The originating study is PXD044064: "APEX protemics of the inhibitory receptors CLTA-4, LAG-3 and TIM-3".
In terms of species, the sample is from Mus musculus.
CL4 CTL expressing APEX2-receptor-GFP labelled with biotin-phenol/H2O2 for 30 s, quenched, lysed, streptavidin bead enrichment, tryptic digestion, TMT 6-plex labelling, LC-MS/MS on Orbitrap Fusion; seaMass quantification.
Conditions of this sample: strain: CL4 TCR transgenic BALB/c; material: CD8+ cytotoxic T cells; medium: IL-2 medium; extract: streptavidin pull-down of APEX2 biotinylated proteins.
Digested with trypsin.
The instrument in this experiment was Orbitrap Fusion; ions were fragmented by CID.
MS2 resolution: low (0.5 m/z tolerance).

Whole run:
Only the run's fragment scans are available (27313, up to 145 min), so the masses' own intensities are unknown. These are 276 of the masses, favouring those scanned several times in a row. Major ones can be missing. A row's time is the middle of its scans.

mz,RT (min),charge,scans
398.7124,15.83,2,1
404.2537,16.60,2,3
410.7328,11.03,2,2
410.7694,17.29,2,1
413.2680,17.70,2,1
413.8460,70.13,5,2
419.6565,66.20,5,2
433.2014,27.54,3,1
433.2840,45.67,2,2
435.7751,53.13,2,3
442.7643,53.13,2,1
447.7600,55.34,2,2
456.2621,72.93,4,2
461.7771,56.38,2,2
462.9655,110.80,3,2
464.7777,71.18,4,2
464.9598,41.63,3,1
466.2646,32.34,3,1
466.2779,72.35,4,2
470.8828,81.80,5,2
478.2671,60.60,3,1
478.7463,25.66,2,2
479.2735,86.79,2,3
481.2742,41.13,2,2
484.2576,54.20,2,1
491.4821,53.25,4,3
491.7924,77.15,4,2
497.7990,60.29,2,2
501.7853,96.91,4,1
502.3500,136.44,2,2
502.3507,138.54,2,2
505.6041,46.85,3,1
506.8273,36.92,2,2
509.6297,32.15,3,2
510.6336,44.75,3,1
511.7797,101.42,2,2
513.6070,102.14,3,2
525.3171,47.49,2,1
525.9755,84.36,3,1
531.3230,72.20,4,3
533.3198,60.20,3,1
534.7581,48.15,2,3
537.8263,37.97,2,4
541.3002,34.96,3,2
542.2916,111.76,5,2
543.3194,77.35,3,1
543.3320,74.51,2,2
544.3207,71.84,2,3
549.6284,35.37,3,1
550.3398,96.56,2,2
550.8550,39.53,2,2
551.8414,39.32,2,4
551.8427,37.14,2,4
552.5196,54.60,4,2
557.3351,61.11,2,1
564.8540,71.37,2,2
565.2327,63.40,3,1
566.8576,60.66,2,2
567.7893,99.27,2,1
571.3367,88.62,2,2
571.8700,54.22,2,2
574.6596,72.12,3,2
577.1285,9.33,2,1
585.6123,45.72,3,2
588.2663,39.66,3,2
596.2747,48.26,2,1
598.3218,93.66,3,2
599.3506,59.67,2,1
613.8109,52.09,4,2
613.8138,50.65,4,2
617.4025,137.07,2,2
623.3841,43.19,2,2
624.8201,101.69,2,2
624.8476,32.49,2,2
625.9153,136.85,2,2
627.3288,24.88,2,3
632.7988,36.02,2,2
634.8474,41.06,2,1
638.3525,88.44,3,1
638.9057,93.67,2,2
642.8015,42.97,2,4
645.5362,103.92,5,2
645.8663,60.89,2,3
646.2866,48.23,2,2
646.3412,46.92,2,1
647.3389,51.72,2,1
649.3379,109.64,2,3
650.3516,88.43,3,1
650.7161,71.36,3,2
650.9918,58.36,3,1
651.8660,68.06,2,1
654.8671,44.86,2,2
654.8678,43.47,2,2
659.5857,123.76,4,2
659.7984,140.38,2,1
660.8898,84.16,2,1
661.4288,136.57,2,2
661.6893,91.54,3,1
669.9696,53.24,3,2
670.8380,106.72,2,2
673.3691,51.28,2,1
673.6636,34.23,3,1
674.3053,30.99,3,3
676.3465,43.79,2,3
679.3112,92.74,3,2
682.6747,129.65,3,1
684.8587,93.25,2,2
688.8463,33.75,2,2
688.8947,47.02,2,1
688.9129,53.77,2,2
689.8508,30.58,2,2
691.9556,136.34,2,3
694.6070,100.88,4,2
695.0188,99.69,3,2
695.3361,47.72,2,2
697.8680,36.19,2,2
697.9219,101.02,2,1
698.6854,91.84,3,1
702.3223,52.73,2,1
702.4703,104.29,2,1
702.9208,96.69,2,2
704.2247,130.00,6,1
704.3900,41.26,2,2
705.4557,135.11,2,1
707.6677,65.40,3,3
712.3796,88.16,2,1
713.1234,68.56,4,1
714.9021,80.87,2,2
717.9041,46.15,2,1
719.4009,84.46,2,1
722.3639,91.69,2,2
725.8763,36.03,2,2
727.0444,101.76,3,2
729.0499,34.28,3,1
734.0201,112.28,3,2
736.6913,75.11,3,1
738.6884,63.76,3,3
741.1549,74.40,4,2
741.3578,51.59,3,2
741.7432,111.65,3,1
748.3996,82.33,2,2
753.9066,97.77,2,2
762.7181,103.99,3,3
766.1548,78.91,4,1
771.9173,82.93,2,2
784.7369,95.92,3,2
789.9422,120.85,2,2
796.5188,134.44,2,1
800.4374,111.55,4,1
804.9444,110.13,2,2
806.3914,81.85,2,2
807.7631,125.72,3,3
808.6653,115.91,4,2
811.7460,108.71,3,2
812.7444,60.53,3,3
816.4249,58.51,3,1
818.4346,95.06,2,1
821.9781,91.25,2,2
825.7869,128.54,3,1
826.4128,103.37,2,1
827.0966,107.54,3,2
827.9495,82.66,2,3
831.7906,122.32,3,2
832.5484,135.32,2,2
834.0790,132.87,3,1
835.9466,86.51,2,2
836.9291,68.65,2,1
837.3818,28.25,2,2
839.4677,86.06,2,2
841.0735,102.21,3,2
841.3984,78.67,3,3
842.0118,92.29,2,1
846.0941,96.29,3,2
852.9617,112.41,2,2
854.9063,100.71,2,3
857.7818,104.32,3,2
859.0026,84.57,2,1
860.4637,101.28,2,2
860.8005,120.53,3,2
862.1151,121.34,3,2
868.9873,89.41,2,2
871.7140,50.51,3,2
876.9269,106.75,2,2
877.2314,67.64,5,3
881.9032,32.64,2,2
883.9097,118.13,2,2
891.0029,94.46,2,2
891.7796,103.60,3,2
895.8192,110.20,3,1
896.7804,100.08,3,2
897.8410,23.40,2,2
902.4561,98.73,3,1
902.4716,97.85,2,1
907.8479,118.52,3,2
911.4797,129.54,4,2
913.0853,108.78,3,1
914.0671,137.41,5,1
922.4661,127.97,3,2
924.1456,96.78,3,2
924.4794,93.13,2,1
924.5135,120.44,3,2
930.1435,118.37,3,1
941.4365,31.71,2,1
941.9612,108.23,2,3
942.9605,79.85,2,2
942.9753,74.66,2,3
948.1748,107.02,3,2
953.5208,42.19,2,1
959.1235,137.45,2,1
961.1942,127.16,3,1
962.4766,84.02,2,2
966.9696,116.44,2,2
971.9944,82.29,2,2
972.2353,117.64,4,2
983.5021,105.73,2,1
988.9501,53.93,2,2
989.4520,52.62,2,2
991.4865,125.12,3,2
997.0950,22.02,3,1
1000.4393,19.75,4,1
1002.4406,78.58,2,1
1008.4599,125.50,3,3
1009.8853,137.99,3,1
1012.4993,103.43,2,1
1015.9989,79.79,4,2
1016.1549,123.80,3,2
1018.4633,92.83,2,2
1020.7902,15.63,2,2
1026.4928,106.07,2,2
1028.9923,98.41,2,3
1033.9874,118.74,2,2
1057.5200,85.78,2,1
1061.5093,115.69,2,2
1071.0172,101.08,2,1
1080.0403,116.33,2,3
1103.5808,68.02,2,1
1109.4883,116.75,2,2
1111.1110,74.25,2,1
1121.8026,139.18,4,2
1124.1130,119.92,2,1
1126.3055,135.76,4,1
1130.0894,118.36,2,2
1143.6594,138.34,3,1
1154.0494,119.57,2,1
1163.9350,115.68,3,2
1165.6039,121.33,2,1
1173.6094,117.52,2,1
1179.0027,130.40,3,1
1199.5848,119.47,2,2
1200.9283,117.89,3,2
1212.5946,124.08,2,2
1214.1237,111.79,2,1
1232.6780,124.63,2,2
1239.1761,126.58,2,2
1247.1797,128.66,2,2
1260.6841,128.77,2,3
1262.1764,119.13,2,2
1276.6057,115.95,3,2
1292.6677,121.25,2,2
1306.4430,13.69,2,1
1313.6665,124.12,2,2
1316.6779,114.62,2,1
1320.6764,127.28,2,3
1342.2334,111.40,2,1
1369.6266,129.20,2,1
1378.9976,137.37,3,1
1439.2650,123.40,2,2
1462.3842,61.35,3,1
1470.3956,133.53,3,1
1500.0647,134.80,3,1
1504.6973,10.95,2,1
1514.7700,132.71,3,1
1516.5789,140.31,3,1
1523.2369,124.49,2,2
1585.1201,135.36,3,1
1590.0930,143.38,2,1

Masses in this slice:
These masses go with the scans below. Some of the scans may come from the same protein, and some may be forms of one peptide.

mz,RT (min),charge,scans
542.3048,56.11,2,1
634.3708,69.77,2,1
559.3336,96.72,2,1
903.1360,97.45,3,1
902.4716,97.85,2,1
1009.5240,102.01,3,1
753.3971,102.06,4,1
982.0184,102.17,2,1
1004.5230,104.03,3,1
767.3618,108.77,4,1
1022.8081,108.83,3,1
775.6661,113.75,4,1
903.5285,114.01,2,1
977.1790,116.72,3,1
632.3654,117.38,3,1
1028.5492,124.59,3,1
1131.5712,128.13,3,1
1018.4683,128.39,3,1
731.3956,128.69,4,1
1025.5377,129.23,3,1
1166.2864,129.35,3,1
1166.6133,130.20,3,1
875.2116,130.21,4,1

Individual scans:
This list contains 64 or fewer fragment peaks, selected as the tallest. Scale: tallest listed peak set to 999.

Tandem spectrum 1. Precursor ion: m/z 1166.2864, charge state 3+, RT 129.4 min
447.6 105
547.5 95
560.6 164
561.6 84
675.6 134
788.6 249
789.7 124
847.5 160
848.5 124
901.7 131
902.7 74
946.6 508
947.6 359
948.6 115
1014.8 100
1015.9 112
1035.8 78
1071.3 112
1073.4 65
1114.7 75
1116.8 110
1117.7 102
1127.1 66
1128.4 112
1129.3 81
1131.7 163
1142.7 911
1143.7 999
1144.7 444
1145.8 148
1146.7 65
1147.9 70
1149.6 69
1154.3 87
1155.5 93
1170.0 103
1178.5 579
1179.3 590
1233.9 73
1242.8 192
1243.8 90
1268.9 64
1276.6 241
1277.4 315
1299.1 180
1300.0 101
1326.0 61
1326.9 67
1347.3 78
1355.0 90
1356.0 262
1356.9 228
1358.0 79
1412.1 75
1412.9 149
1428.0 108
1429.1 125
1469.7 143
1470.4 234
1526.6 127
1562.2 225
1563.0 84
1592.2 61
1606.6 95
Peptide: (tmt)-MADHYVPVPGGPNNNNYANVELILDIAK(tmt), confident
Fragment assignments:
| m/z | ion |
|---|---|
| 447.6 | y2 +AK(tmt) |
| 560.6 | y3 +I |
| 675.6 | y4 +D |
| 788.6 | y5 +L |
| 901.7 | y6 +I |
| 1014.8 | y7 +L |
| 1143.7 | y8 +E |
| 1242.8 | y9 +V |
| 1356.9 | y10 +N |
| 1428.0 | y11 +A |
| 1178.5 | y20 2+ |
| 1276.6 | y22 2+ +PV |
| 1326.0 | y23 2+ +V |
| 547.5 | b3 +(tmt)-MAD |
| 847.5 | b5 +HY |
| 946.6 | b6 +V |
| 1142.7 | b8 +PV |
| 1035.8 | b17 2+ |
| 1071.3 | b18 2+ +A |
| 1128.4 | b19 2+ +N |
| 1299.1 | b22 2+ +VEL |
| 1412.1 | b24 2+ +IL |
| 1469.7 | b25 2+ +D |
| 1114.7 | a8 |
| 789.7 | y5 isotope |
| 902.7 | y6 isotope |
| 947.6 | b6 isotope |
| 1144.7 | y8 isotope |
| 1243.8 | y9 isotope |
| 1358.0 | y10 isotope |

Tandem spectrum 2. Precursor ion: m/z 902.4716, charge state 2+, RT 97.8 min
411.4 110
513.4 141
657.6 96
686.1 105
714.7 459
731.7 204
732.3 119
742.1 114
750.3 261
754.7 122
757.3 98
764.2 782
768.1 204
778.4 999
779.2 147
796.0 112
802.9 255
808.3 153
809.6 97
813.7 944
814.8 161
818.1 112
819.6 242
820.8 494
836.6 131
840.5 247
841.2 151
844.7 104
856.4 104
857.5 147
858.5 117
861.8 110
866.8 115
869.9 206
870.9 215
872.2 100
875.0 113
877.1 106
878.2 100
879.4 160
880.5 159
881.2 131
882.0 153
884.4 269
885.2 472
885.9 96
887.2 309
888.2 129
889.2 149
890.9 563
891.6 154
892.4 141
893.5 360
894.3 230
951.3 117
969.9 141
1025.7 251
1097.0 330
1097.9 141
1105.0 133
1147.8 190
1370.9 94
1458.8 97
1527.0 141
Peptide: (tmt)-VQAERPDTMLGVVC(cam), probable
Fragment assignments:
| m/z | ion |
|---|---|
| 1147.8 | y10 |
| 657.6 | b4 |
| 813.7 | b5 +R |
| 1025.7 | b7 +PD |
| 1370.9 | b10 +TML |
| 714.7 | b11 2+ +G |
| 1527.0 | b12 +V |
| 764.2 | b12 2+ |
| 1458.8 | y13-NH3 |
| 893.5 | prec-H2O 2+ |
| 814.8 | b5 isotope |

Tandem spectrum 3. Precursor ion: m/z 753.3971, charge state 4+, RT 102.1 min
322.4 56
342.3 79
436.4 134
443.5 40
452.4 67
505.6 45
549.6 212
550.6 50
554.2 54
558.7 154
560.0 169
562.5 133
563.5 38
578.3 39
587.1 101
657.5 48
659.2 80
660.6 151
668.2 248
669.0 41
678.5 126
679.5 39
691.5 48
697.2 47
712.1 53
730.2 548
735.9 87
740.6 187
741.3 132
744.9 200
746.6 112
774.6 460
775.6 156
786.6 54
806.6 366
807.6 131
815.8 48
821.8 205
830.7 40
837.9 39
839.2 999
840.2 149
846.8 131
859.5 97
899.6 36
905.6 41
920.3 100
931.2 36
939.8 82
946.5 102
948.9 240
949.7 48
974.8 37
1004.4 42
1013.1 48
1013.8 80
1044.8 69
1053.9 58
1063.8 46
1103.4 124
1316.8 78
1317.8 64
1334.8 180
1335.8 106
Peptide: (tmt)-ITSENPDEGFK(tmt)PSSGTVQELNFR, confident
Fragment assignments:
| m/z | ion |
|---|---|
| 322.4 | y2 +FR |
| 436.4 | y3 +N |
| 549.6 | y4 +L |
| 678.5 | y5 +E |
| 806.6 | y6 +Q |
| 905.6 | y7 +V |
| 1063.8 | y9 +GT |
| 668.2 | y12 2+ +PSS |
| 846.8 | y13 2+ +K(tmt) |
| 920.3 | y14 2+ +F |
| 948.9 | y15 2+ +G |
| 1013.1 | y16 2+ +E |
| 660.6 | b4 |
| 774.6 | b5 +N |
| 587.1 | b9 2+ |
| 839.2 | b11 2+ +FK(tmt) |
| 931.2 | b13 2+ +PS |
| 974.8 | b14 2+ +S |
| 1053.9 | b16 2+ +GT |
| 1103.4 | b17 2+ +V |
| 939.8 | y15-H2O 2+ |
| 1044.8 | b16-H2O 2+ |
| 746.6 | y18 3+ or a5 |
| 1334.8 | y12 or y22 2+ |
| 550.6 | y4 isotope |
| 679.5 | y5 isotope |
| 775.6 | b5 isotope |
| 807.6 | y6 isotope |

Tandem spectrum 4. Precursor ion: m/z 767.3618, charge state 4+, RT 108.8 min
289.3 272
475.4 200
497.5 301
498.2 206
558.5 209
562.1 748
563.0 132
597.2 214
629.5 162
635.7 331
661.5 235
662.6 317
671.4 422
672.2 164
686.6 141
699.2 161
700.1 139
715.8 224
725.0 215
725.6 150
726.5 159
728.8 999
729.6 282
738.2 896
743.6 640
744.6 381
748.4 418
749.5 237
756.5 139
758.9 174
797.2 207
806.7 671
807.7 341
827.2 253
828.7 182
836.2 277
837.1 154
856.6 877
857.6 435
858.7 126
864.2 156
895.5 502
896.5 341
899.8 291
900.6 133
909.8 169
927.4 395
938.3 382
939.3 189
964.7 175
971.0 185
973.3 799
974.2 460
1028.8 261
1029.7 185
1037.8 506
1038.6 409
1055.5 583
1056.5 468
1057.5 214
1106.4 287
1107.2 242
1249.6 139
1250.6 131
Peptide: (tmt)-SVAAAGGLHEFADSQFGHC(cam)FSWGENR, confident
Fragment assignments:
| m/z | ion |
|---|---|
| 475.4 | y4 |
| 661.5 | y5 +W |
| 748.4 | y6 +S |
| 895.5 | y7 +F |
| 1055.5 | y8 +C(cam) |
| 1249.6 | y10 +GH |
| 806.7 | y13 2+ +SQF |
| 864.2 | y14 2+ +D |
| 899.8 | y15 2+ +A |
| 973.3 | y16 2+ +F |
| 1037.8 | y17 2+ +E |
| 1106.4 | y18 2+ +H |
| 558.5 | b4 |
| 629.5 | b5 +A |
| 686.6 | b6 +G |
| 743.6 | b7 +G |
| 856.6 | b8 +L |
| 497.5 | b9 2+ +H |
| 562.1 | b10 2+ +E |
| 635.7 | b11 2+ +F |
| 728.8 | b13 2+ +AD |
| 836.2 | b15 2+ +SQ |
| 909.8 | b16 2+ +F |
| 938.3 | b17 2+ +G |
| 725.0 | b19 3+ +HC(cam) |
| 725.6 | b7-H2O |
| 827.2 | b15-H2O 2+ |
| 289.3 | y2 or a1 |
| 744.6 | b7 isotope |
| 749.5 | y6 isotope |
| 857.6 | b8 isotope |
| 896.5 | y7 isotope |
| 1056.5 | y8 isotope |
| 1250.6 | y10 isotope |

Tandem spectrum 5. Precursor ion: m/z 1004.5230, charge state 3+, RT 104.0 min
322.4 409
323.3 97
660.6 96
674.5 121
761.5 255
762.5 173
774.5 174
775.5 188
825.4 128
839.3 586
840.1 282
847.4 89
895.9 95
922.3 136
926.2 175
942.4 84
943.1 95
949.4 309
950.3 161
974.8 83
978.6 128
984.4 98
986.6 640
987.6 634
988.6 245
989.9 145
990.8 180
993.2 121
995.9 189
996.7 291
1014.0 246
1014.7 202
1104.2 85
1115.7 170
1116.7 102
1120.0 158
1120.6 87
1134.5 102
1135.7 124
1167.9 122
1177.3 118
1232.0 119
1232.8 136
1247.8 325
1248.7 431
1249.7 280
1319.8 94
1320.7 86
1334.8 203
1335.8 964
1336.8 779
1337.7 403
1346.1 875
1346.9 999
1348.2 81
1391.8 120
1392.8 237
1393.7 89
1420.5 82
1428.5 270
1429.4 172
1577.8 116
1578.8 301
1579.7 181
Relative to scan 3, this peptide measures about 0.99 Da heavier. The peaks in common include that scan's b4, b5, b11 2+, b14 2+, y2 and y15 2+.
Peptide: (tmt)-ITSENPDEGFK(tmt)PSSGTVQELN(deam)FR, likely; or (tmt)-ITSENPDEGFK(tmt)PSSGTVQ(deam)ELNFR, unlikely
Too few site-determining ions to place the modification firmly.
Fragment assignments for the leading candidate:
| m/z | ion |
|---|---|
| 322.4 | y2 +FR |
| 1335.8 | y12 |
| 847.4 | y13 2+ +K(tmt) |
| 949.4 | y15 2+ +GF |
| 1014.0 | y16 2+ +E |
| 1120.0 | y18 2+ +PD |
| 660.6 | b4 |
| 774.5 | b5 +N |
| 986.6 | b7 +PD |
| 1115.7 | b8 +E |
| 1319.8 | b10 +GF |
| 839.3 | b11 2+ +K(tmt) |
| 974.8 | b14 2+ +PSS |
| 1232.0 | b19 2+ |
| 1346.1 | b21 2+ +LN(deam) |
| 1134.5 | y10-NH3 |
| 922.3 | b13-H2O 2+ |
| 1116.7 | b8 isotope |
| 1320.7 | b10 isotope |
| 1336.8 | y12 isotope |

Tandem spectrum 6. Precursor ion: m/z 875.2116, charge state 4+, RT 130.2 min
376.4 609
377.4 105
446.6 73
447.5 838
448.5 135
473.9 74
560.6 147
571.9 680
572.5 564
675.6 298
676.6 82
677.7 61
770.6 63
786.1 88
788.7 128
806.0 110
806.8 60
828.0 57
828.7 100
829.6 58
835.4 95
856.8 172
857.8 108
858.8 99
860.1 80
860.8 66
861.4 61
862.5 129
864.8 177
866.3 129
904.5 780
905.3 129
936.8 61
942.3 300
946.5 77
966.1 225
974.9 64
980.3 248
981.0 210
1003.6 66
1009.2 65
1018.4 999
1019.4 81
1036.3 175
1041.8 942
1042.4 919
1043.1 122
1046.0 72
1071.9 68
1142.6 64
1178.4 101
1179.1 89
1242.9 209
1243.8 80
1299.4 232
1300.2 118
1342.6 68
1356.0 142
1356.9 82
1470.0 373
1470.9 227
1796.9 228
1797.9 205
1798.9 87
Peptide: (tmt)-MADHYVPVPGGPNN(deam)NNYANVELILDIAK(tmt), unlikely; or (tmt)-MADHYVPVPGGPNNN(deam)NYANVELILDIAK(tmt), unlikely; or (tmt)-MADHYVPVPGGPN(deam)NNNYANVELILDIAK(tmt), unlikely; or (tmt)-MADHYVPVPGGPNNNN(deam)YANVELILDIAK(tmt), unlikely
Too few site-determining ions to place the modification firmly.
Fragment assignments for the leading candidate:
| m/z | ion |
|---|---|
| 376.4 | y1 +K(tmt) |
| 447.5 | y2 +A |
| 560.6 | y3 +I |
| 675.6 | y4 +D |
| 788.7 | y5 +L |
| 1242.9 | y9 |
| 1356.9 | y10 +N |
| 1179.1 | y20 2+ |
| 946.5 | b6 |
| 473.9 | b6 2+ |
| 1142.6 | b8 +PV |
| 571.9 | b8 2+ |
| 1036.3 | b17 2+ |
| 1071.9 | b18 2+ +A |
| 1178.4 | b20 2+ +NV |
| 1299.4 | b22 2+ +EL |
| 1356.0 | b23 2+ +I |
| 1470.0 | b25 2+ +LD |
| 770.6 | y5-H2O |
| 377.4 | y1 isotope |
| 448.5 | y2 isotope |
| 676.6 | y4 isotope |
| 1243.8 | y9 isotope |

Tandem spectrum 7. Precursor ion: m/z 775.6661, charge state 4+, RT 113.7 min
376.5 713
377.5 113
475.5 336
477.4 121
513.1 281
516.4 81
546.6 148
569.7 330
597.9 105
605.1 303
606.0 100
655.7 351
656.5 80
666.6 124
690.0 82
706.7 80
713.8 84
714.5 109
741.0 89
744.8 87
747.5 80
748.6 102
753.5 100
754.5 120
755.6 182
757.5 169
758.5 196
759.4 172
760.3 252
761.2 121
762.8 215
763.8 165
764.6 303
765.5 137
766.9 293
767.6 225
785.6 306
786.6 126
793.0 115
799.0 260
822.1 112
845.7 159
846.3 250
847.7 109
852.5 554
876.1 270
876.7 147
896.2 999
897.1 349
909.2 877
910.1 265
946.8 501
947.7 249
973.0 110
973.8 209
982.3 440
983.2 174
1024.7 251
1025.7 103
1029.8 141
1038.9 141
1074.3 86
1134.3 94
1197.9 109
Peptide: (tmt)-IIEEAPAAIATPAVFEHM(ox)EQC(cam)AVK(tmt), confident
Fragment assignments:
| m/z | ion |
|---|---|
| 376.5 | y1 +K(tmt) |
| 475.5 | y2 +V |
| 546.6 | y3 +A |
| 706.7 | y4 +C(cam) |
| 847.7 | y12 2+ |
| 896.2 | y13 2+ +P |
| 946.8 | y14 2+ +T |
| 982.3 | y15 2+ +A |
| 1038.9 | y16 2+ +I |
| 1074.3 | y17 2+ +A |
| 714.5 | b4 |
| 785.6 | b5 +A |
| 1024.7 | b8 +PAA |
| 569.7 | b9 2+ +I |
| 605.1 | b10 2+ +A |
| 1197.9 | b20 2+ |
| 767.6 | b5-H2O |
| 377.5 | y1 isotope |
| 786.6 | b5 isotope |
| 1025.7 | b8 isotope |

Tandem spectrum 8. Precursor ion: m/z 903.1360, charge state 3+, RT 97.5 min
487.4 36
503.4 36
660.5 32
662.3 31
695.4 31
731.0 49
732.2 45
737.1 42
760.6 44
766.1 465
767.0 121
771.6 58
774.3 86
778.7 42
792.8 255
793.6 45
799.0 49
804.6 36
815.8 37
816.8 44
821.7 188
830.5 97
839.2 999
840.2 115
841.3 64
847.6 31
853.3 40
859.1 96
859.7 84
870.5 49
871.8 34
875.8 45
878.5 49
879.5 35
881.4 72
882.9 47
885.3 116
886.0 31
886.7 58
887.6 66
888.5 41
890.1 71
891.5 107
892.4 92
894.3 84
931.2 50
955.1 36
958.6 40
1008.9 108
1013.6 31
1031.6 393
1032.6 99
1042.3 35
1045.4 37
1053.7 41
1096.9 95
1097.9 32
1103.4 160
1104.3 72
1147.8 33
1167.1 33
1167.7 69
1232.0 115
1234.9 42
Against scan 3, this peptide measures about 303.17 Da lighter. Shared peaks include scan 3's b5, b11 2+, b16 2+ and b17 2+.
Peptide: (tmt)-ITSENPDEGFK(tmt)PSSGTVQELN, confident
Fragment assignments:
| m/z | ion |
|---|---|
| 1031.6 | y10 |
| 774.3 | b5 |
| 839.2 | b11 2+ |
| 887.6 | b12 2+ +P |
| 1053.7 | b16 2+ |
| 1103.4 | b17 2+ +V |
| 1167.1 | b18 2+ +Q |
| 1232.0 | b19 2+ +E |
| 1032.6 | y10 isotope |

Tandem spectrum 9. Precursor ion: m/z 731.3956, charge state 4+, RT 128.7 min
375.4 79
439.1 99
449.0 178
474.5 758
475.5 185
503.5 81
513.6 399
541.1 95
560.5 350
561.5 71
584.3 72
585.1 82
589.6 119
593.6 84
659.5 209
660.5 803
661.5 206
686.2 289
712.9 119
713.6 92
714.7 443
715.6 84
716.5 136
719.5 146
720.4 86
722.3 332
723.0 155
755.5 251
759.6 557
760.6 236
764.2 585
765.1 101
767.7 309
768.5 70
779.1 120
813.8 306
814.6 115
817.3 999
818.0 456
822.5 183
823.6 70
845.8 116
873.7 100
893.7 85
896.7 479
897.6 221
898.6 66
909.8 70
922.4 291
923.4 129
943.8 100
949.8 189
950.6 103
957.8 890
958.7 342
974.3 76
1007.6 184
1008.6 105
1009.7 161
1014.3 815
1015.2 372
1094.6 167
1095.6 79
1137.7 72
Peptide: (tmt)-VQAERPDTMLGVVC(cam)GALHVADVSLR, confident
Fragment assignments:
| m/z | ion |
|---|---|
| 375.4 | y3 +SLR |
| 474.5 | y4 +V |
| 589.6 | y5 +D |
| 660.5 | y6 +A |
| 759.6 | y7 +V |
| 896.7 | y8 +H |
| 449.0 | y8 2+ |
| 1009.7 | y9 +L |
| 541.1 | y10 2+ +A |
| 1137.7 | y11 +G |
| 949.8 | y18 2+ |
| 513.6 | b7 2+ |
| 686.2 | b10 2+ +TML |
| 714.7 | b11 2+ +G |
| 764.2 | b12 2+ +V |
| 813.8 | b13 2+ +V |
| 893.7 | b14 2+ +C(cam) |
| 922.4 | b15 2+ +G |
| 957.8 | b16 2+ +A |
| 1014.3 | b17 2+ +L |
| 722.3 | b18 3+ +H |
| 817.3 | b21 3+ +VAD |
| 475.5 | y4 isotope |
| 661.5 | y6 isotope |
| 760.6 | y7 isotope |
| 897.6 | y8 isotope |

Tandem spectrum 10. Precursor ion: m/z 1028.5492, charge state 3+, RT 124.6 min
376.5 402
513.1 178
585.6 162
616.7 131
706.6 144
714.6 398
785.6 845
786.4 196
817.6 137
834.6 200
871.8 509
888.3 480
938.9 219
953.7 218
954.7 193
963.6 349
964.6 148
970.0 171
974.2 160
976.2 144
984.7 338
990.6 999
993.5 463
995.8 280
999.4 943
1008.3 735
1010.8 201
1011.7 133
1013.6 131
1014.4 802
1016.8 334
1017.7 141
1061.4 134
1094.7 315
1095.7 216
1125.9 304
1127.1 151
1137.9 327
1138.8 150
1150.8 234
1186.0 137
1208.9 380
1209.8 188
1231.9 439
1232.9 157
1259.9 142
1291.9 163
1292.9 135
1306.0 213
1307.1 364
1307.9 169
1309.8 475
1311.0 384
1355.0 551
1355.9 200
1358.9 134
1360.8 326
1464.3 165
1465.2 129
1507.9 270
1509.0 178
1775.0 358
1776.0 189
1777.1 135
Against scan 7, this peptide measures about 16.01 Da lighter. Shared peaks include scan 7's b4, b5, y1 and y4. Moved by the same mass, divided by the ion's charge: scan 7's y13 2+ to 888.3, y14 2+ to 938.9, y15 2+ to 974.2.
Peptide: (tmt)-IIEEAPAAIATPAVFEHMEQC(cam)AVK(tmt), confident
Fragment assignments:
| m/z | ion |
|---|---|
| 376.5 | y1 +K(tmt) |
| 706.6 | y4 +C(cam)AV |
| 834.6 | y5 +Q |
| 963.6 | y6 +E |
| 1094.7 | y7 +M |
| 1231.9 | y8 +H |
| 616.7 | y8 2+ |
| 1360.8 | y9 +E |
| 1507.9 | y10 +F |
| 1775.0 | y13 +PAV |
| 888.3 | y13 2+ |
| 938.9 | y14 2+ +T |
| 974.2 | y15 2+ +A |
| 1186.0 | y20 2+ |
| 585.6 | b3 +(tmt)-IIE |
| 714.6 | b4 +E |
| 785.6 | b5 +A |
| 953.7 | b7 +PA |
| 513.1 | b8 2+ +A |
| 1137.9 | b9 +I |
| 1208.9 | b10 +A |
| 1309.8 | b11 +T |
| 995.8 | b17 2+ |
| 1061.4 | b18 2+ +M |
| 1125.9 | b19 2+ +E |
| 1355.0 | b23 2+ |
| 817.6 | y5-NH3 |
| 1291.9 | b11-H2O |
| 786.4 | b5 isotope |
| 964.6 | y6 isotope |
| 1095.7 | y7 isotope |
| 1138.8 | b9 isotope |
| 1209.8 | b10 isotope |
| 1232.9 | y8 isotope |
| 1292.9 | b11-H2O isotope |
| 1311.0 | b11 isotope |
| 1509.0 | y10 isotope |
| 1776.0 | y13 isotope |

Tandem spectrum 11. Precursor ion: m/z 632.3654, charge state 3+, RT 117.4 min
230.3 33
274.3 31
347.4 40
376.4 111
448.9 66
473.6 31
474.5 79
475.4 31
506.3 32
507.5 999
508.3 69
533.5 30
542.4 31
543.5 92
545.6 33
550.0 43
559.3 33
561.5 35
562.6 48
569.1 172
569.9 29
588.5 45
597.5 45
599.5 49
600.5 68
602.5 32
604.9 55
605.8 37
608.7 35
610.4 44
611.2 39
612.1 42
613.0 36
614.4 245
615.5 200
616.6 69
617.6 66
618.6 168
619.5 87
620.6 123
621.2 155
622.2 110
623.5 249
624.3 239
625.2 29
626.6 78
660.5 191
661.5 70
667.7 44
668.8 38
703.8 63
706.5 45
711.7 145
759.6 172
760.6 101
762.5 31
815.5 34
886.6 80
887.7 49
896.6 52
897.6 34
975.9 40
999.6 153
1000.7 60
Compared with scan 9, the neutral mass is about 1027.48 Da lighter. The peaks in common include that scan's y4, y6, y7, y8 and y8 2+.
Peptide: (tmt)-LGVVC(cam)GALHVADVSLR, likely
Fragment assignments:
| m/z | ion |
|---|---|
| 474.5 | y4 |
| 660.5 | y6 +AD |
| 759.6 | y7 +V |
| 896.6 | y8 +H |
| 448.9 | y8 2+ |
| 815.5 | b6 |
| 886.6 | b7 +A |
| 999.6 | b8 +L |
| 569.1 | b9 2+ +H |
| 618.6 | b10 2+ +V |
| 711.7 | b12 2+ +AD |
| 475.4 | y4 isotope |
| 661.5 | y6 isotope |
| 760.6 | y7 isotope |
| 887.7 | b7 isotope |
| 897.6 | y8 isotope |
| 1000.7 | b8 isotope |

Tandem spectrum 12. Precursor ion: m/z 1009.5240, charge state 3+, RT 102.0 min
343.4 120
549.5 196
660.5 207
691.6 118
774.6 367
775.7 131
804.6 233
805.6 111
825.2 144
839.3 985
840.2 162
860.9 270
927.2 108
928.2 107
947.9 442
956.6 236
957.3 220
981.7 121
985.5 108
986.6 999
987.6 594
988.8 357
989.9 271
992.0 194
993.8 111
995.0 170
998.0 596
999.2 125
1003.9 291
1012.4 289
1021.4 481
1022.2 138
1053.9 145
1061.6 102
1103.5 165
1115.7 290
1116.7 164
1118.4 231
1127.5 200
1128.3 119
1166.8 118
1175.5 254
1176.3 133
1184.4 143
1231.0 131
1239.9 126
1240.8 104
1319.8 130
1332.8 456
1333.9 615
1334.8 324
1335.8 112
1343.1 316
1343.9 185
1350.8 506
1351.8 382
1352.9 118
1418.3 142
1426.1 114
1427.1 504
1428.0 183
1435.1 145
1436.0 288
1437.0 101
Peptide: unknown

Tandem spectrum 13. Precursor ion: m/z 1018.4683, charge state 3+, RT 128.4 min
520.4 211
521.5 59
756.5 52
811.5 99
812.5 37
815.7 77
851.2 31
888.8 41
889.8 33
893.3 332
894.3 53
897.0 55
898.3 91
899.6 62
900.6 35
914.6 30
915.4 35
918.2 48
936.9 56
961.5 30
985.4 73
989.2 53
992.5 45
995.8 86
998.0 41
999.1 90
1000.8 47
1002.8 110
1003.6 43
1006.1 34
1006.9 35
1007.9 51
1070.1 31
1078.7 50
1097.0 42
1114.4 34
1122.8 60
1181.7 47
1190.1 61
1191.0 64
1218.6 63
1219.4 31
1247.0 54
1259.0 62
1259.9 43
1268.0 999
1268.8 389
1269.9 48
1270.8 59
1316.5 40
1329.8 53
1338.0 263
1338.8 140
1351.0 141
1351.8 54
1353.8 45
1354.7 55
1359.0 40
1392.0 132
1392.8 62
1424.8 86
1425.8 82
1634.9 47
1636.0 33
Peptide: (tmt)-MMYGVSPWGDAPIDFENSAHVPC(triox)PR, probable
Fragment assignments:
| m/z | ion |
|---|---|
| 520.4 | y4 |
| 756.5 | y6 +HV |
| 914.6 | y8 +SA |
| 815.7 | y14 2+ |
| 851.2 | y15 2+ +A |
| 1078.7 | y19 2+ |
| 811.5 | b5 |
| 995.8 | b7 +SP |
| 1181.7 | b8 +W |
| 1353.8 | b10 +GD |
| 1424.8 | b11 +A |
| 1634.9 | b13 +PI |
| 1268.0 | b21 2+ |
| 1392.0 | b23 2+ +PC(triox) |
| 521.5 | y4 isotope |
| 812.5 | b5 isotope |
| 1425.8 | b11 isotope |
| 1636.0 | b13 isotope |

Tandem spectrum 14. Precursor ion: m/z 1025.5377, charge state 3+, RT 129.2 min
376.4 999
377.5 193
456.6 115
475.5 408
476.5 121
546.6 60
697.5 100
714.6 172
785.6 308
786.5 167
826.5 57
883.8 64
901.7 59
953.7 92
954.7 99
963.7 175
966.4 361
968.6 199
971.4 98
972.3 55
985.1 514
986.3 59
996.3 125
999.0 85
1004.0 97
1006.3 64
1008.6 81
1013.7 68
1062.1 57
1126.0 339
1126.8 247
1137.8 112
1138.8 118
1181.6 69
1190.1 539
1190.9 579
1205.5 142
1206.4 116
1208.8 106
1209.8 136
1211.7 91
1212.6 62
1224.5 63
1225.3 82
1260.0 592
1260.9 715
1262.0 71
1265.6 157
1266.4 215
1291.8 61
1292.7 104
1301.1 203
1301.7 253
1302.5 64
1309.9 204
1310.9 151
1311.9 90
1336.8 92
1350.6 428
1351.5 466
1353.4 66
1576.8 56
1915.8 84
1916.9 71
Relative to scan 10, this peptide measures about 9.03 Da lighter. Shared peaks include scan 10's b4, b5, b7, b9, b10, b11, b19 2+ and y1. Moved by the same mass, divided by the ion's charge: that scan's b23 2+ to 1350.6, y4 to 697.5, y6 to 954.7, y13 2+ to 883.8.
Peptide: (tmt)-IIEEAPAAIATPAVFEHMEQC(triox)AVK(tmt), probable
Fragment assignments:
| m/z | ion |
|---|---|
| 376.4 | y1 +K(tmt) |
| 475.5 | y2 +V |
| 546.6 | y3 +A |
| 697.5 | y4 +C(triox) |
| 954.7 | y6 +EQ |
| 883.8 | y13 2+ |
| 456.6 | b2 +(tmt)-II |
| 714.6 | b4 +EE |
| 785.6 | b5 +A |
| 953.7 | b7 +PA |
| 1137.8 | b9 +AI |
| 1208.8 | b10 +A |
| 1309.9 | b11 +T |
| 1126.0 | b19 2+ |
| 1190.1 | b20 2+ +Q |
| 1265.6 | b21 2+ +C(triox) |
| 1301.1 | b22 2+ +A |
| 1350.6 | b23 2+ +V |
| 1190.9 | b10-H2O |
| 377.5 | y1 isotope |
| 476.5 | y2 isotope |
| 786.5 | b5 isotope |
| 1310.9 | b11 isotope |

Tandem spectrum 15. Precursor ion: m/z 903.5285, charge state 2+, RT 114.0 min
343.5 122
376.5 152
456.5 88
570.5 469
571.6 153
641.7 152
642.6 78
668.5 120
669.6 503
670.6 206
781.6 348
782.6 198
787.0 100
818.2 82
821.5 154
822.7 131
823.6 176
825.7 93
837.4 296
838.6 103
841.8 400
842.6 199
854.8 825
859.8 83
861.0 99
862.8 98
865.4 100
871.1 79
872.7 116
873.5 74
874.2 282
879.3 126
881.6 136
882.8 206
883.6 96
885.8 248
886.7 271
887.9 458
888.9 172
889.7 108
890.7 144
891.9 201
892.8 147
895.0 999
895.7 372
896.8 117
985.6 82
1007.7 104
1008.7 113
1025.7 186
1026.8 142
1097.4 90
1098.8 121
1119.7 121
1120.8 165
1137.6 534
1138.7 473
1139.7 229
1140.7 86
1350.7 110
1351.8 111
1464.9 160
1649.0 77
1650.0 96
Peptide: (tmt)-ILNVP(ox)QDLYEK(tmt), likely
Fragment assignments:
| m/z | ion |
|---|---|
| 668.5 | y3 +YEK(tmt) |
| 781.6 | y4 +L |
| 1137.6 | y7 +P(ox)QD |
| 1350.7 | y9 +NV |
| 343.5 | b1 +(tmt)-I |
| 456.5 | b2 +L |
| 570.5 | b3 +N |
| 669.6 | b4 +V |
| 782.6 | b5 +P(ox) |
| 1025.7 | b7 +QD |
| 1119.7 | y7-H2O |
| 1007.7 | b7-H2O |
| 1008.7 | b7-NH3 |
| 1120.8 | b8-H2O |
| 895.0 | prec-H2O 2+ |
| 571.6 | b3 isotope |
| 670.6 | b4 isotope |
| 1026.8 | b7 isotope |
| 1351.8 | y9 isotope |

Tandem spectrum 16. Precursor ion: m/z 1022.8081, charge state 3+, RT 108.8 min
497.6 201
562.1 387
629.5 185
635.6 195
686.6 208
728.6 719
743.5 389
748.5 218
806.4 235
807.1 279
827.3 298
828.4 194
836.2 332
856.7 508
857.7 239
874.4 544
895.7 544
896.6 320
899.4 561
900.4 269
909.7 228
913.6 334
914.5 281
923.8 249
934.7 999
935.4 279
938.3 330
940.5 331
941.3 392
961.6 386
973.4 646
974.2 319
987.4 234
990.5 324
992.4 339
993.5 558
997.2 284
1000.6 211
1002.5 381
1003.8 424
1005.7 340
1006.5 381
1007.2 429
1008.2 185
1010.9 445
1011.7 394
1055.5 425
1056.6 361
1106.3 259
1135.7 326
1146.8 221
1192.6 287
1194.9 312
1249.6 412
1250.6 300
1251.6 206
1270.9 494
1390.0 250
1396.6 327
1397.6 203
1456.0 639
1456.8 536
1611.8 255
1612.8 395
The same neutral mass as scan 4, in a different charge state and at about the same time. The peaks in common include that scan's b17 2+, y6, y7, y8, y10, y13 2+, y15 2+ and y18 2+.
Peptide: (tmt)-SVAAAGGLHEFADSQFGHC(cam)FSWGENR, confident
Fragment assignments:
| m/z | ion |
|---|---|
| 748.5 | y6 |
| 895.7 | y7 +F |
| 1055.5 | y8 +C(cam) |
| 1192.6 | y9 +H |
| 1249.6 | y10 +G |
| 1396.6 | y11 +F |
| 1611.8 | y13 +SQ |
| 806.4 | y13 2+ |
| 899.4 | y15 2+ +AD |
| 1106.3 | y18 2+ +HEF |
| 629.5 | b5 |
| 686.6 | b6 +G |
| 743.5 | b7 +G |
| 856.7 | b8 +L |
| 993.5 | b9 +H |
| 497.6 | b9 2+ |
| 562.1 | b10 2+ +E |
| 635.6 | b11 2+ +F |
| 1456.0 | b13 +AD |
| 728.6 | b13 2+ |
| 836.2 | b15 2+ +SQ |
| 909.7 | b16 2+ +F |
| 938.3 | b17 2+ +G |
| 1006.5 | b18 2+ +H |
| 1390.0 | b24 2+ |
| 857.7 | b8 isotope |
| 896.6 | y7 isotope |
| 1056.6 | y8 isotope |
| 1250.6 | y10 isotope |
| 1397.6 | y11 isotope |
| 1456.8 | b13 isotope |

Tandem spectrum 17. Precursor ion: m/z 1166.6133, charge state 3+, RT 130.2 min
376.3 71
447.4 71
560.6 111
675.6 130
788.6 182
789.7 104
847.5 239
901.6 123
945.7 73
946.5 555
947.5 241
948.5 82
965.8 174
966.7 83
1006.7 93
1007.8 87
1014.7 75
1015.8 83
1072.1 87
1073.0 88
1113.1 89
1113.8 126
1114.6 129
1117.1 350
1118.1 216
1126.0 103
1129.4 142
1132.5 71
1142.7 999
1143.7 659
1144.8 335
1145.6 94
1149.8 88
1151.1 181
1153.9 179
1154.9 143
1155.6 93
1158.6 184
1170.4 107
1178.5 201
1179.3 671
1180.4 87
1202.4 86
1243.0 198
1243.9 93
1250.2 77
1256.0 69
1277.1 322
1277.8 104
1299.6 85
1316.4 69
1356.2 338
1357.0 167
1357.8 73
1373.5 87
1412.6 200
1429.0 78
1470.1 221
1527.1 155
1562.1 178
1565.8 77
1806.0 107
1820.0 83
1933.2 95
Against scan 1, this peptide measures about 0.98 Da heavier. Recurring here: scan 1's b22 2+, b24 2+, b25 2+, y2, y4, y5, y7 and y22 2+.
Peptide: (tmt)-MADHYVPVPGGPNNNNYAN(deam)VELILDIAK(tmt), possible; or (tmt)-MADHYVPVPGGPN(deam)NNNYANVELILDIAK(tmt), unlikely; or (tmt)-MADHYVPVPGGPNNNN(deam)YANVELILDIAK(tmt), unlikely; or (tmt)-MADHYVPVPGGPNNN(deam)NYANVELILDIAK(tmt), unlikely
Too few site-determining ions to place the modification firmly.
Fragment assignments for the leading candidate:
| m/z | ion |
|---|---|
| 376.3 | y1 +K(tmt) |
| 447.4 | y2 +A |
| 675.6 | y4 +DI |
| 788.6 | y5 +L |
| 1014.7 | y7 +LI |
| 1429.0 | y11 |
| 1820.0 | y14 +NNY |
| 1073.0 | y17 2+ +PNN |
| 1277.1 | y22 2+ |
| 847.5 | b5 |
| 946.5 | b6 +V |
| 1142.7 | b8 +PV |
| 1299.6 | b22 2+ |
| 1356.2 | b23 2+ +I |
| 1412.6 | b24 2+ +L |
| 1470.1 | b25 2+ +D |
| 1562.1 | b27 2+ +IA |
| 1015.8 | y16-H2O 2+ |
| 1114.6 | a8 |
| 901.6 | y6 or y14-H2O 2+ |
| 1178.5 | b20 2+ or y20 2+ |
| 1243.0 | y9 or b21 2+ |
| 789.7 | y5 isotope |
| 947.5 | b6 isotope |
| 1143.7 | b8 isotope |

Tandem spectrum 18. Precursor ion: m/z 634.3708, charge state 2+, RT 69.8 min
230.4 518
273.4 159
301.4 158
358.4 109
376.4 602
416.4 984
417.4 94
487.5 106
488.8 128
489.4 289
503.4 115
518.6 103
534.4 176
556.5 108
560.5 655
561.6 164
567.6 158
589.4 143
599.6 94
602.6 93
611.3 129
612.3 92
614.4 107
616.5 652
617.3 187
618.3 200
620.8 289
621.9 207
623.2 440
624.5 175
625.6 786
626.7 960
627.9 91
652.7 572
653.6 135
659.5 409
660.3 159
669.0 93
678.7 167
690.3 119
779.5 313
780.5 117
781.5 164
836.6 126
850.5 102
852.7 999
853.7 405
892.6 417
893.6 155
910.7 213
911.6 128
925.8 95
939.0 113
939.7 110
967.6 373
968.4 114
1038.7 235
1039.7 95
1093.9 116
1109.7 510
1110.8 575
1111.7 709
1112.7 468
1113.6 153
Peptide: (tmt)-AN(deam)AEYIK(tmt), confident
Fragment assignments:
| m/z | ion |
|---|---|
| 376.4 | y1 +K(tmt) |
| 489.4 | y2 +I |
| 652.7 | y3 +Y |
| 781.5 | y4 +E |
| 852.7 | y5 +A |
| 967.6 | y6 +N(deam) |
| 301.4 | b1 +(tmt)-A |
| 416.4 | b2 +N(deam) |
| 487.5 | b3 +A |
| 616.5 | b4 +E |
| 779.5 | b5 +Y |
| 892.6 | b6 +I |
| 358.4 | y1-H2O |
| 273.4 | a1 |
| 625.6 | prec-H2O 2+ |
| 417.4 | b2 isotope |
| 617.3 | b4 isotope |
| 653.6 | y3 isotope |
| 780.5 | b5 isotope |
| 853.7 | y5 isotope |
| 893.6 | b6 isotope |
| 968.4 | y6 isotope |

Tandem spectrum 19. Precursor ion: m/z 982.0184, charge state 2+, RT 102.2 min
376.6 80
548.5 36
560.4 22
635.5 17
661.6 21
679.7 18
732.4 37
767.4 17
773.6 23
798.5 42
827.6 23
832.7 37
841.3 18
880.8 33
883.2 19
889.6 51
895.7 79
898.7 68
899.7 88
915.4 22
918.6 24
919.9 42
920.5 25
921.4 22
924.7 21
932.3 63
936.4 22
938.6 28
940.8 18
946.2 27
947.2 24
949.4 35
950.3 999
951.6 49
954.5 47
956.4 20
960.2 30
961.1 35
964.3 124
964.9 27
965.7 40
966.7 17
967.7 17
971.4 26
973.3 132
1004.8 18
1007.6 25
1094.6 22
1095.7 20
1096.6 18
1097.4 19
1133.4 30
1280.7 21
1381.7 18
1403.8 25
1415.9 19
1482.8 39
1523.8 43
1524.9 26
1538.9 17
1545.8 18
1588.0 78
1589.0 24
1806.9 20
Peptide: (tmt)-MGPPSQAM(ox)WALGDK(tmt), likely
Fragment assignments:
| m/z | ion |
|---|---|
| 376.6 | y1 +K(tmt) |
| 548.5 | y3 +GD |
| 661.6 | y4 +L |
| 918.6 | y6 +WA |
| 773.6 | y12 2+ |
| 827.6 | b6 |
| 898.7 | b7 +A |
| 1415.9 | b11 |
| 1588.0 | b13 +GD |
| 973.3 | prec-H2O 2+ |
| 1589.0 | b13 isotope |

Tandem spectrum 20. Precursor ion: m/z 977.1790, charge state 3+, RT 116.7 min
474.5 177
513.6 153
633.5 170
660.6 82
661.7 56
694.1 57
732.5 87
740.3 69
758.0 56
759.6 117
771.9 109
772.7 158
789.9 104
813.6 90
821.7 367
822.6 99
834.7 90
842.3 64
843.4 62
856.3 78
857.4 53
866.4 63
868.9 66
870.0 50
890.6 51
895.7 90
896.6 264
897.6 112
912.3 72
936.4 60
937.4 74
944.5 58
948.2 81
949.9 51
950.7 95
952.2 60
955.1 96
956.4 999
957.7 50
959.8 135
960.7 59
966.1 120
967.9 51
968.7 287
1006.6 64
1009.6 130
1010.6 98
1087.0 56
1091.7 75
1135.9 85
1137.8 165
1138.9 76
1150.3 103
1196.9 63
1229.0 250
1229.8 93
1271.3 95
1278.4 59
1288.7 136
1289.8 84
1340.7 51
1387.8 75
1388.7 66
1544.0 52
Compared with scan 9, this peptide measures about 6.96 Da heavier. Shared peaks include that scan's b7 2+, y4, y6, y7, y8, y9 and y11.
Peptide: (tmt)-VQAERPDTM(ox)LGVVC(triox)GALHVADVSLR, probable
Fragment assignments:
| m/z | ion |
|---|---|
| 474.5 | y4 |
| 660.6 | y6 +AD |
| 759.6 | y7 +V |
| 896.6 | y8 +H |
| 1009.6 | y9 +L |
| 1137.8 | y11 +GA |
| 1288.7 | y12 +C(triox) |
| 1387.8 | y13 +V |
| 1544.0 | y15 +GV |
| 772.7 | y15 2+ |
| 813.6 | b5 |
| 513.6 | b7 2+ +PD |
| 694.1 | b10 2+ +TM(ox)L |
| 771.9 | b12 2+ +GV |
| 821.7 | b13 2+ +V |
| 1135.9 | b19 2+ |
| 1229.0 | b21 2+ +AD |
| 1278.4 | b22 2+ +V |
| 952.2 | b16-H2O 2+ |
| 897.6 | y8 isotope |
| 1138.9 | y11 isotope |
| 1289.8 | y12 isotope |
| 1388.7 | y13 isotope |

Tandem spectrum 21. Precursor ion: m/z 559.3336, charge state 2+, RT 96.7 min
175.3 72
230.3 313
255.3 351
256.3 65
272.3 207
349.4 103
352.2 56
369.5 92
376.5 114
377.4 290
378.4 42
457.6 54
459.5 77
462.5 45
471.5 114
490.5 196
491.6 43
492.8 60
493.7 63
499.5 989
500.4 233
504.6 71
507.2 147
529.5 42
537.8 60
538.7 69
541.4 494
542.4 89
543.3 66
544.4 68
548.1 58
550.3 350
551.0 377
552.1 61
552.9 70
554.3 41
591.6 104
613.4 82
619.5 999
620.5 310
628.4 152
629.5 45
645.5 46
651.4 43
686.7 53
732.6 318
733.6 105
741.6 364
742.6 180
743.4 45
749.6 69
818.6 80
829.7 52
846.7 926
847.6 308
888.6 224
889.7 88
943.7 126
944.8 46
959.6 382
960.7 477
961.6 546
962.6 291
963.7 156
Peptide: (tmt)-FLELNPR, confident
Fragment assignments:
| m/z | ion |
|---|---|
| 175.3 | y1 +R |
| 272.3 | y2 +P |
| 499.5 | y4 +LN |
| 628.4 | y5 +E |
| 741.6 | y6 +L |
| 377.4 | b1 +(tmt)-F |
| 490.5 | b2 +L |
| 619.5 | b3 +E |
| 732.6 | b4 +L |
| 846.7 | b5 +N |
| 943.7 | b6 +P |
| 255.3 | y2-NH3 |
| 829.7 | b5-NH3 |
| 349.4 | a1 |
| 462.5 | a2 |
| 591.6 | a3 |
| 818.6 | a5 |
| 550.3 | prec-H2O 2+ |
| 378.4 | b1 isotope |
| 491.6 | b2 isotope |
| 500.4 | y4 isotope |
| 620.5 | b3 isotope |
| 629.5 | y5 isotope |
| 733.6 | b4 isotope |
| 742.6 | y6 isotope |
| 847.6 | b5 isotope |
| 944.8 | b6 isotope |

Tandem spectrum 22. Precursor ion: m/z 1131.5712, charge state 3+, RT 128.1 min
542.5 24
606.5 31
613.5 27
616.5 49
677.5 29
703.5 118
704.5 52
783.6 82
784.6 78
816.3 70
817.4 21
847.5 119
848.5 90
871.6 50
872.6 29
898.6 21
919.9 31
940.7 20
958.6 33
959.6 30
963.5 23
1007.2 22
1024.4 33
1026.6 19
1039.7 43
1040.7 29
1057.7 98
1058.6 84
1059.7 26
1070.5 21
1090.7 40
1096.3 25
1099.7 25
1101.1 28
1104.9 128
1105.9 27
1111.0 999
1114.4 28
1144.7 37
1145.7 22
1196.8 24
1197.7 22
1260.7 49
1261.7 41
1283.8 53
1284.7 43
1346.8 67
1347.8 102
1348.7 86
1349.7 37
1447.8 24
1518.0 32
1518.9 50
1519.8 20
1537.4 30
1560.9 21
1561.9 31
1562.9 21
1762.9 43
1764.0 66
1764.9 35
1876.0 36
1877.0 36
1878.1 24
Peptide: (tmt)-EGSLSPASVSSDTLSDLGISGLQDGLAFHM(ox)R, confident
Fragment assignments:
| m/z | ion |
|---|---|
| 606.5 | y4 |
| 677.5 | y5 +A |
| 847.5 | y7 +GL |
| 1090.7 | y9 +QD |
| 1260.7 | y11 +GL |
| 1347.8 | y12 +S |
| 616.5 | b4 |
| 703.5 | b5 +S |
| 871.6 | b7 +PA |
| 958.6 | b8 +S |
| 1057.7 | b9 +V |
| 1144.7 | b10 +S |
| 1346.8 | b12 +SD |
| 1447.8 | b13 +T |
| 1560.9 | b14 +L |
| 1762.9 | b16 +SD |
| 1876.0 | b17 +L |
| 783.6 | b6-NH3 |
| 1039.7 | b9-H2O |
| 704.5 | b5 isotope |
| 872.6 | b7 isotope |
| 1040.7 | b9-H2O isotope |
| 1058.6 | b9 isotope |
| 1145.7 | b10 isotope |
| 1348.7 | y12 isotope |
| 1877.0 | b17 isotope |

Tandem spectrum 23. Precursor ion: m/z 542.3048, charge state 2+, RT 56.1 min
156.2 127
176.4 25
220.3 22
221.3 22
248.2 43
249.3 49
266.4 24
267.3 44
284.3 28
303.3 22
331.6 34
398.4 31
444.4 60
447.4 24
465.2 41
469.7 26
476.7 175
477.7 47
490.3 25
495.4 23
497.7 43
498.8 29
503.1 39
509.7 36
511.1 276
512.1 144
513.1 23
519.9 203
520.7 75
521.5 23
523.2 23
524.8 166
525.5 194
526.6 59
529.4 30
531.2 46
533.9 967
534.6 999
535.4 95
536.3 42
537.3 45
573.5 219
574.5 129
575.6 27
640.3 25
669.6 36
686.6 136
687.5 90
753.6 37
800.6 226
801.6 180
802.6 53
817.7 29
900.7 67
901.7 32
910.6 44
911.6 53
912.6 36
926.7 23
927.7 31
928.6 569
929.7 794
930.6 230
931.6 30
Peptide: (tmt)-TLELNQH, confident
Fragment assignments:
| m/z | ion |
|---|---|
| 156.2 | y1 +H |
| 284.3 | y2 +Q |
| 398.4 | y3 +N |
| 753.6 | y6 +LEL |
| 444.4 | b2 +(tmt)-TL |
| 573.5 | b3 +E |
| 686.6 | b4 +L |
| 800.6 | b5 +N |
| 928.6 | b6 +Q |
| 267.3 | y2-NH3 |
| 910.6 | b6-H2O |
| 911.6 | b6-NH3 |
| 303.3 | a1 |
| 912.6 | b6-NH3 isotope |

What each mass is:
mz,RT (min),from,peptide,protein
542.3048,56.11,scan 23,(tmt)-TLELNQH,Acaca
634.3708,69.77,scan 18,(tmt)-AN(deam)AEYIK(tmt),Acaca (or a close relative)
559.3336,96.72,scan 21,(tmt)-FLELNPR,Acaca (or a close relative)
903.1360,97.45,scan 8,(tmt)-ITSENPDEGFK(tmt)PSSGTVQELN,Acaca (or a close relative)
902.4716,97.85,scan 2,(tmt)-VQAERPDTMLGVVC(cam),Acaca
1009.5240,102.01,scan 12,unassigned,-
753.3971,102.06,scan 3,(tmt)-ITSENPDEGFK(tmt)PSSGTVQELNFR,Acaca (or a close relative)
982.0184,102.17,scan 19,(tmt)-MGPPSQAM(ox)WALGDK(tmt) (uncertain),"Acaca, if the peptide is right"
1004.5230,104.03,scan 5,(tmt)-ITSENPDEGFK(tmt)PSSGTVQELN(deam)FR (site uncertain),Acaca (or a close relative)
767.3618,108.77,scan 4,(tmt)-SVAAAGGLHEFADSQFGHC(cam)FSWGENR,Acaca (or a close relative)
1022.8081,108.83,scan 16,(tmt)-SVAAAGGLHEFADSQFGHC(cam)FSWGENR,Acaca (or a close relative)
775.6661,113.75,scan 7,(tmt)-IIEEAPAAIATPAVFEHM(ox)EQC(cam)AVK(tmt),Acaca
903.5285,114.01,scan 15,(tmt)-ILNVP(ox)QDLYEK(tmt) (uncertain),"Acaca, if the peptide is right"
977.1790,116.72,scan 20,(tmt)-VQAERPDTM(ox)LGVVC(triox)GALHVADVSLR,Acaca
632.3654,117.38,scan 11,(tmt)-LGVVC(cam)GALHVADVSLR (uncertain),"Acaca, if the peptide is right"
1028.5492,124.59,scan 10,(tmt)-IIEEAPAAIATPAVFEHMEQC(cam)AVK(tmt),Acaca
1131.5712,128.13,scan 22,(tmt)-EGSLSPASVSSDTLSDLGISGLQDGLAFHM(ox)R,Acaca
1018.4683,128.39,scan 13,(tmt)-MMYGVSPWGDAPIDFENSAHVPC(triox)PR,Acaca
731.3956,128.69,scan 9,(tmt)-VQAERPDTMLGVVC(cam)GALHVADVSLR,Acaca
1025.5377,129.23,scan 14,(tmt)-IIEEAPAAIATPAVFEHMEQC(triox)AVK(tmt),Acaca
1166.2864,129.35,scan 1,(tmt)-MADHYVPVPGGPNNNNYANVELILDIAK(tmt),Acaca
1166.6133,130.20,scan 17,(tmt)-MADHYVPVPGGPNNNNYAN(deam)VELILDIAK(tmt) (site uncertain),Acaca
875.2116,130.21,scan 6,(tmt)-MADHYVPVPGGPNN(deam)NNYANVELILDIAK(tmt) (site uncertain),Acaca

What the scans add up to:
- Scans 1, 2, 3, 4, 5, 6, 7, 8, 9, 10, 13, 14, 16, 17, 18, 20, 21, 22 and 23: 12 peptides of Acetyl-CoA carboxylase 1 (Acaca, Q5SWU9). These scans cover residues 10-16, 45-75, 163-197, 386-409, 434-440, 477-501, 509-531, 541-566 and 620-644 of its 2345 residues. 5 of the peptides could also come from a close relative. Scans 11, 15 and 19 may belong here too.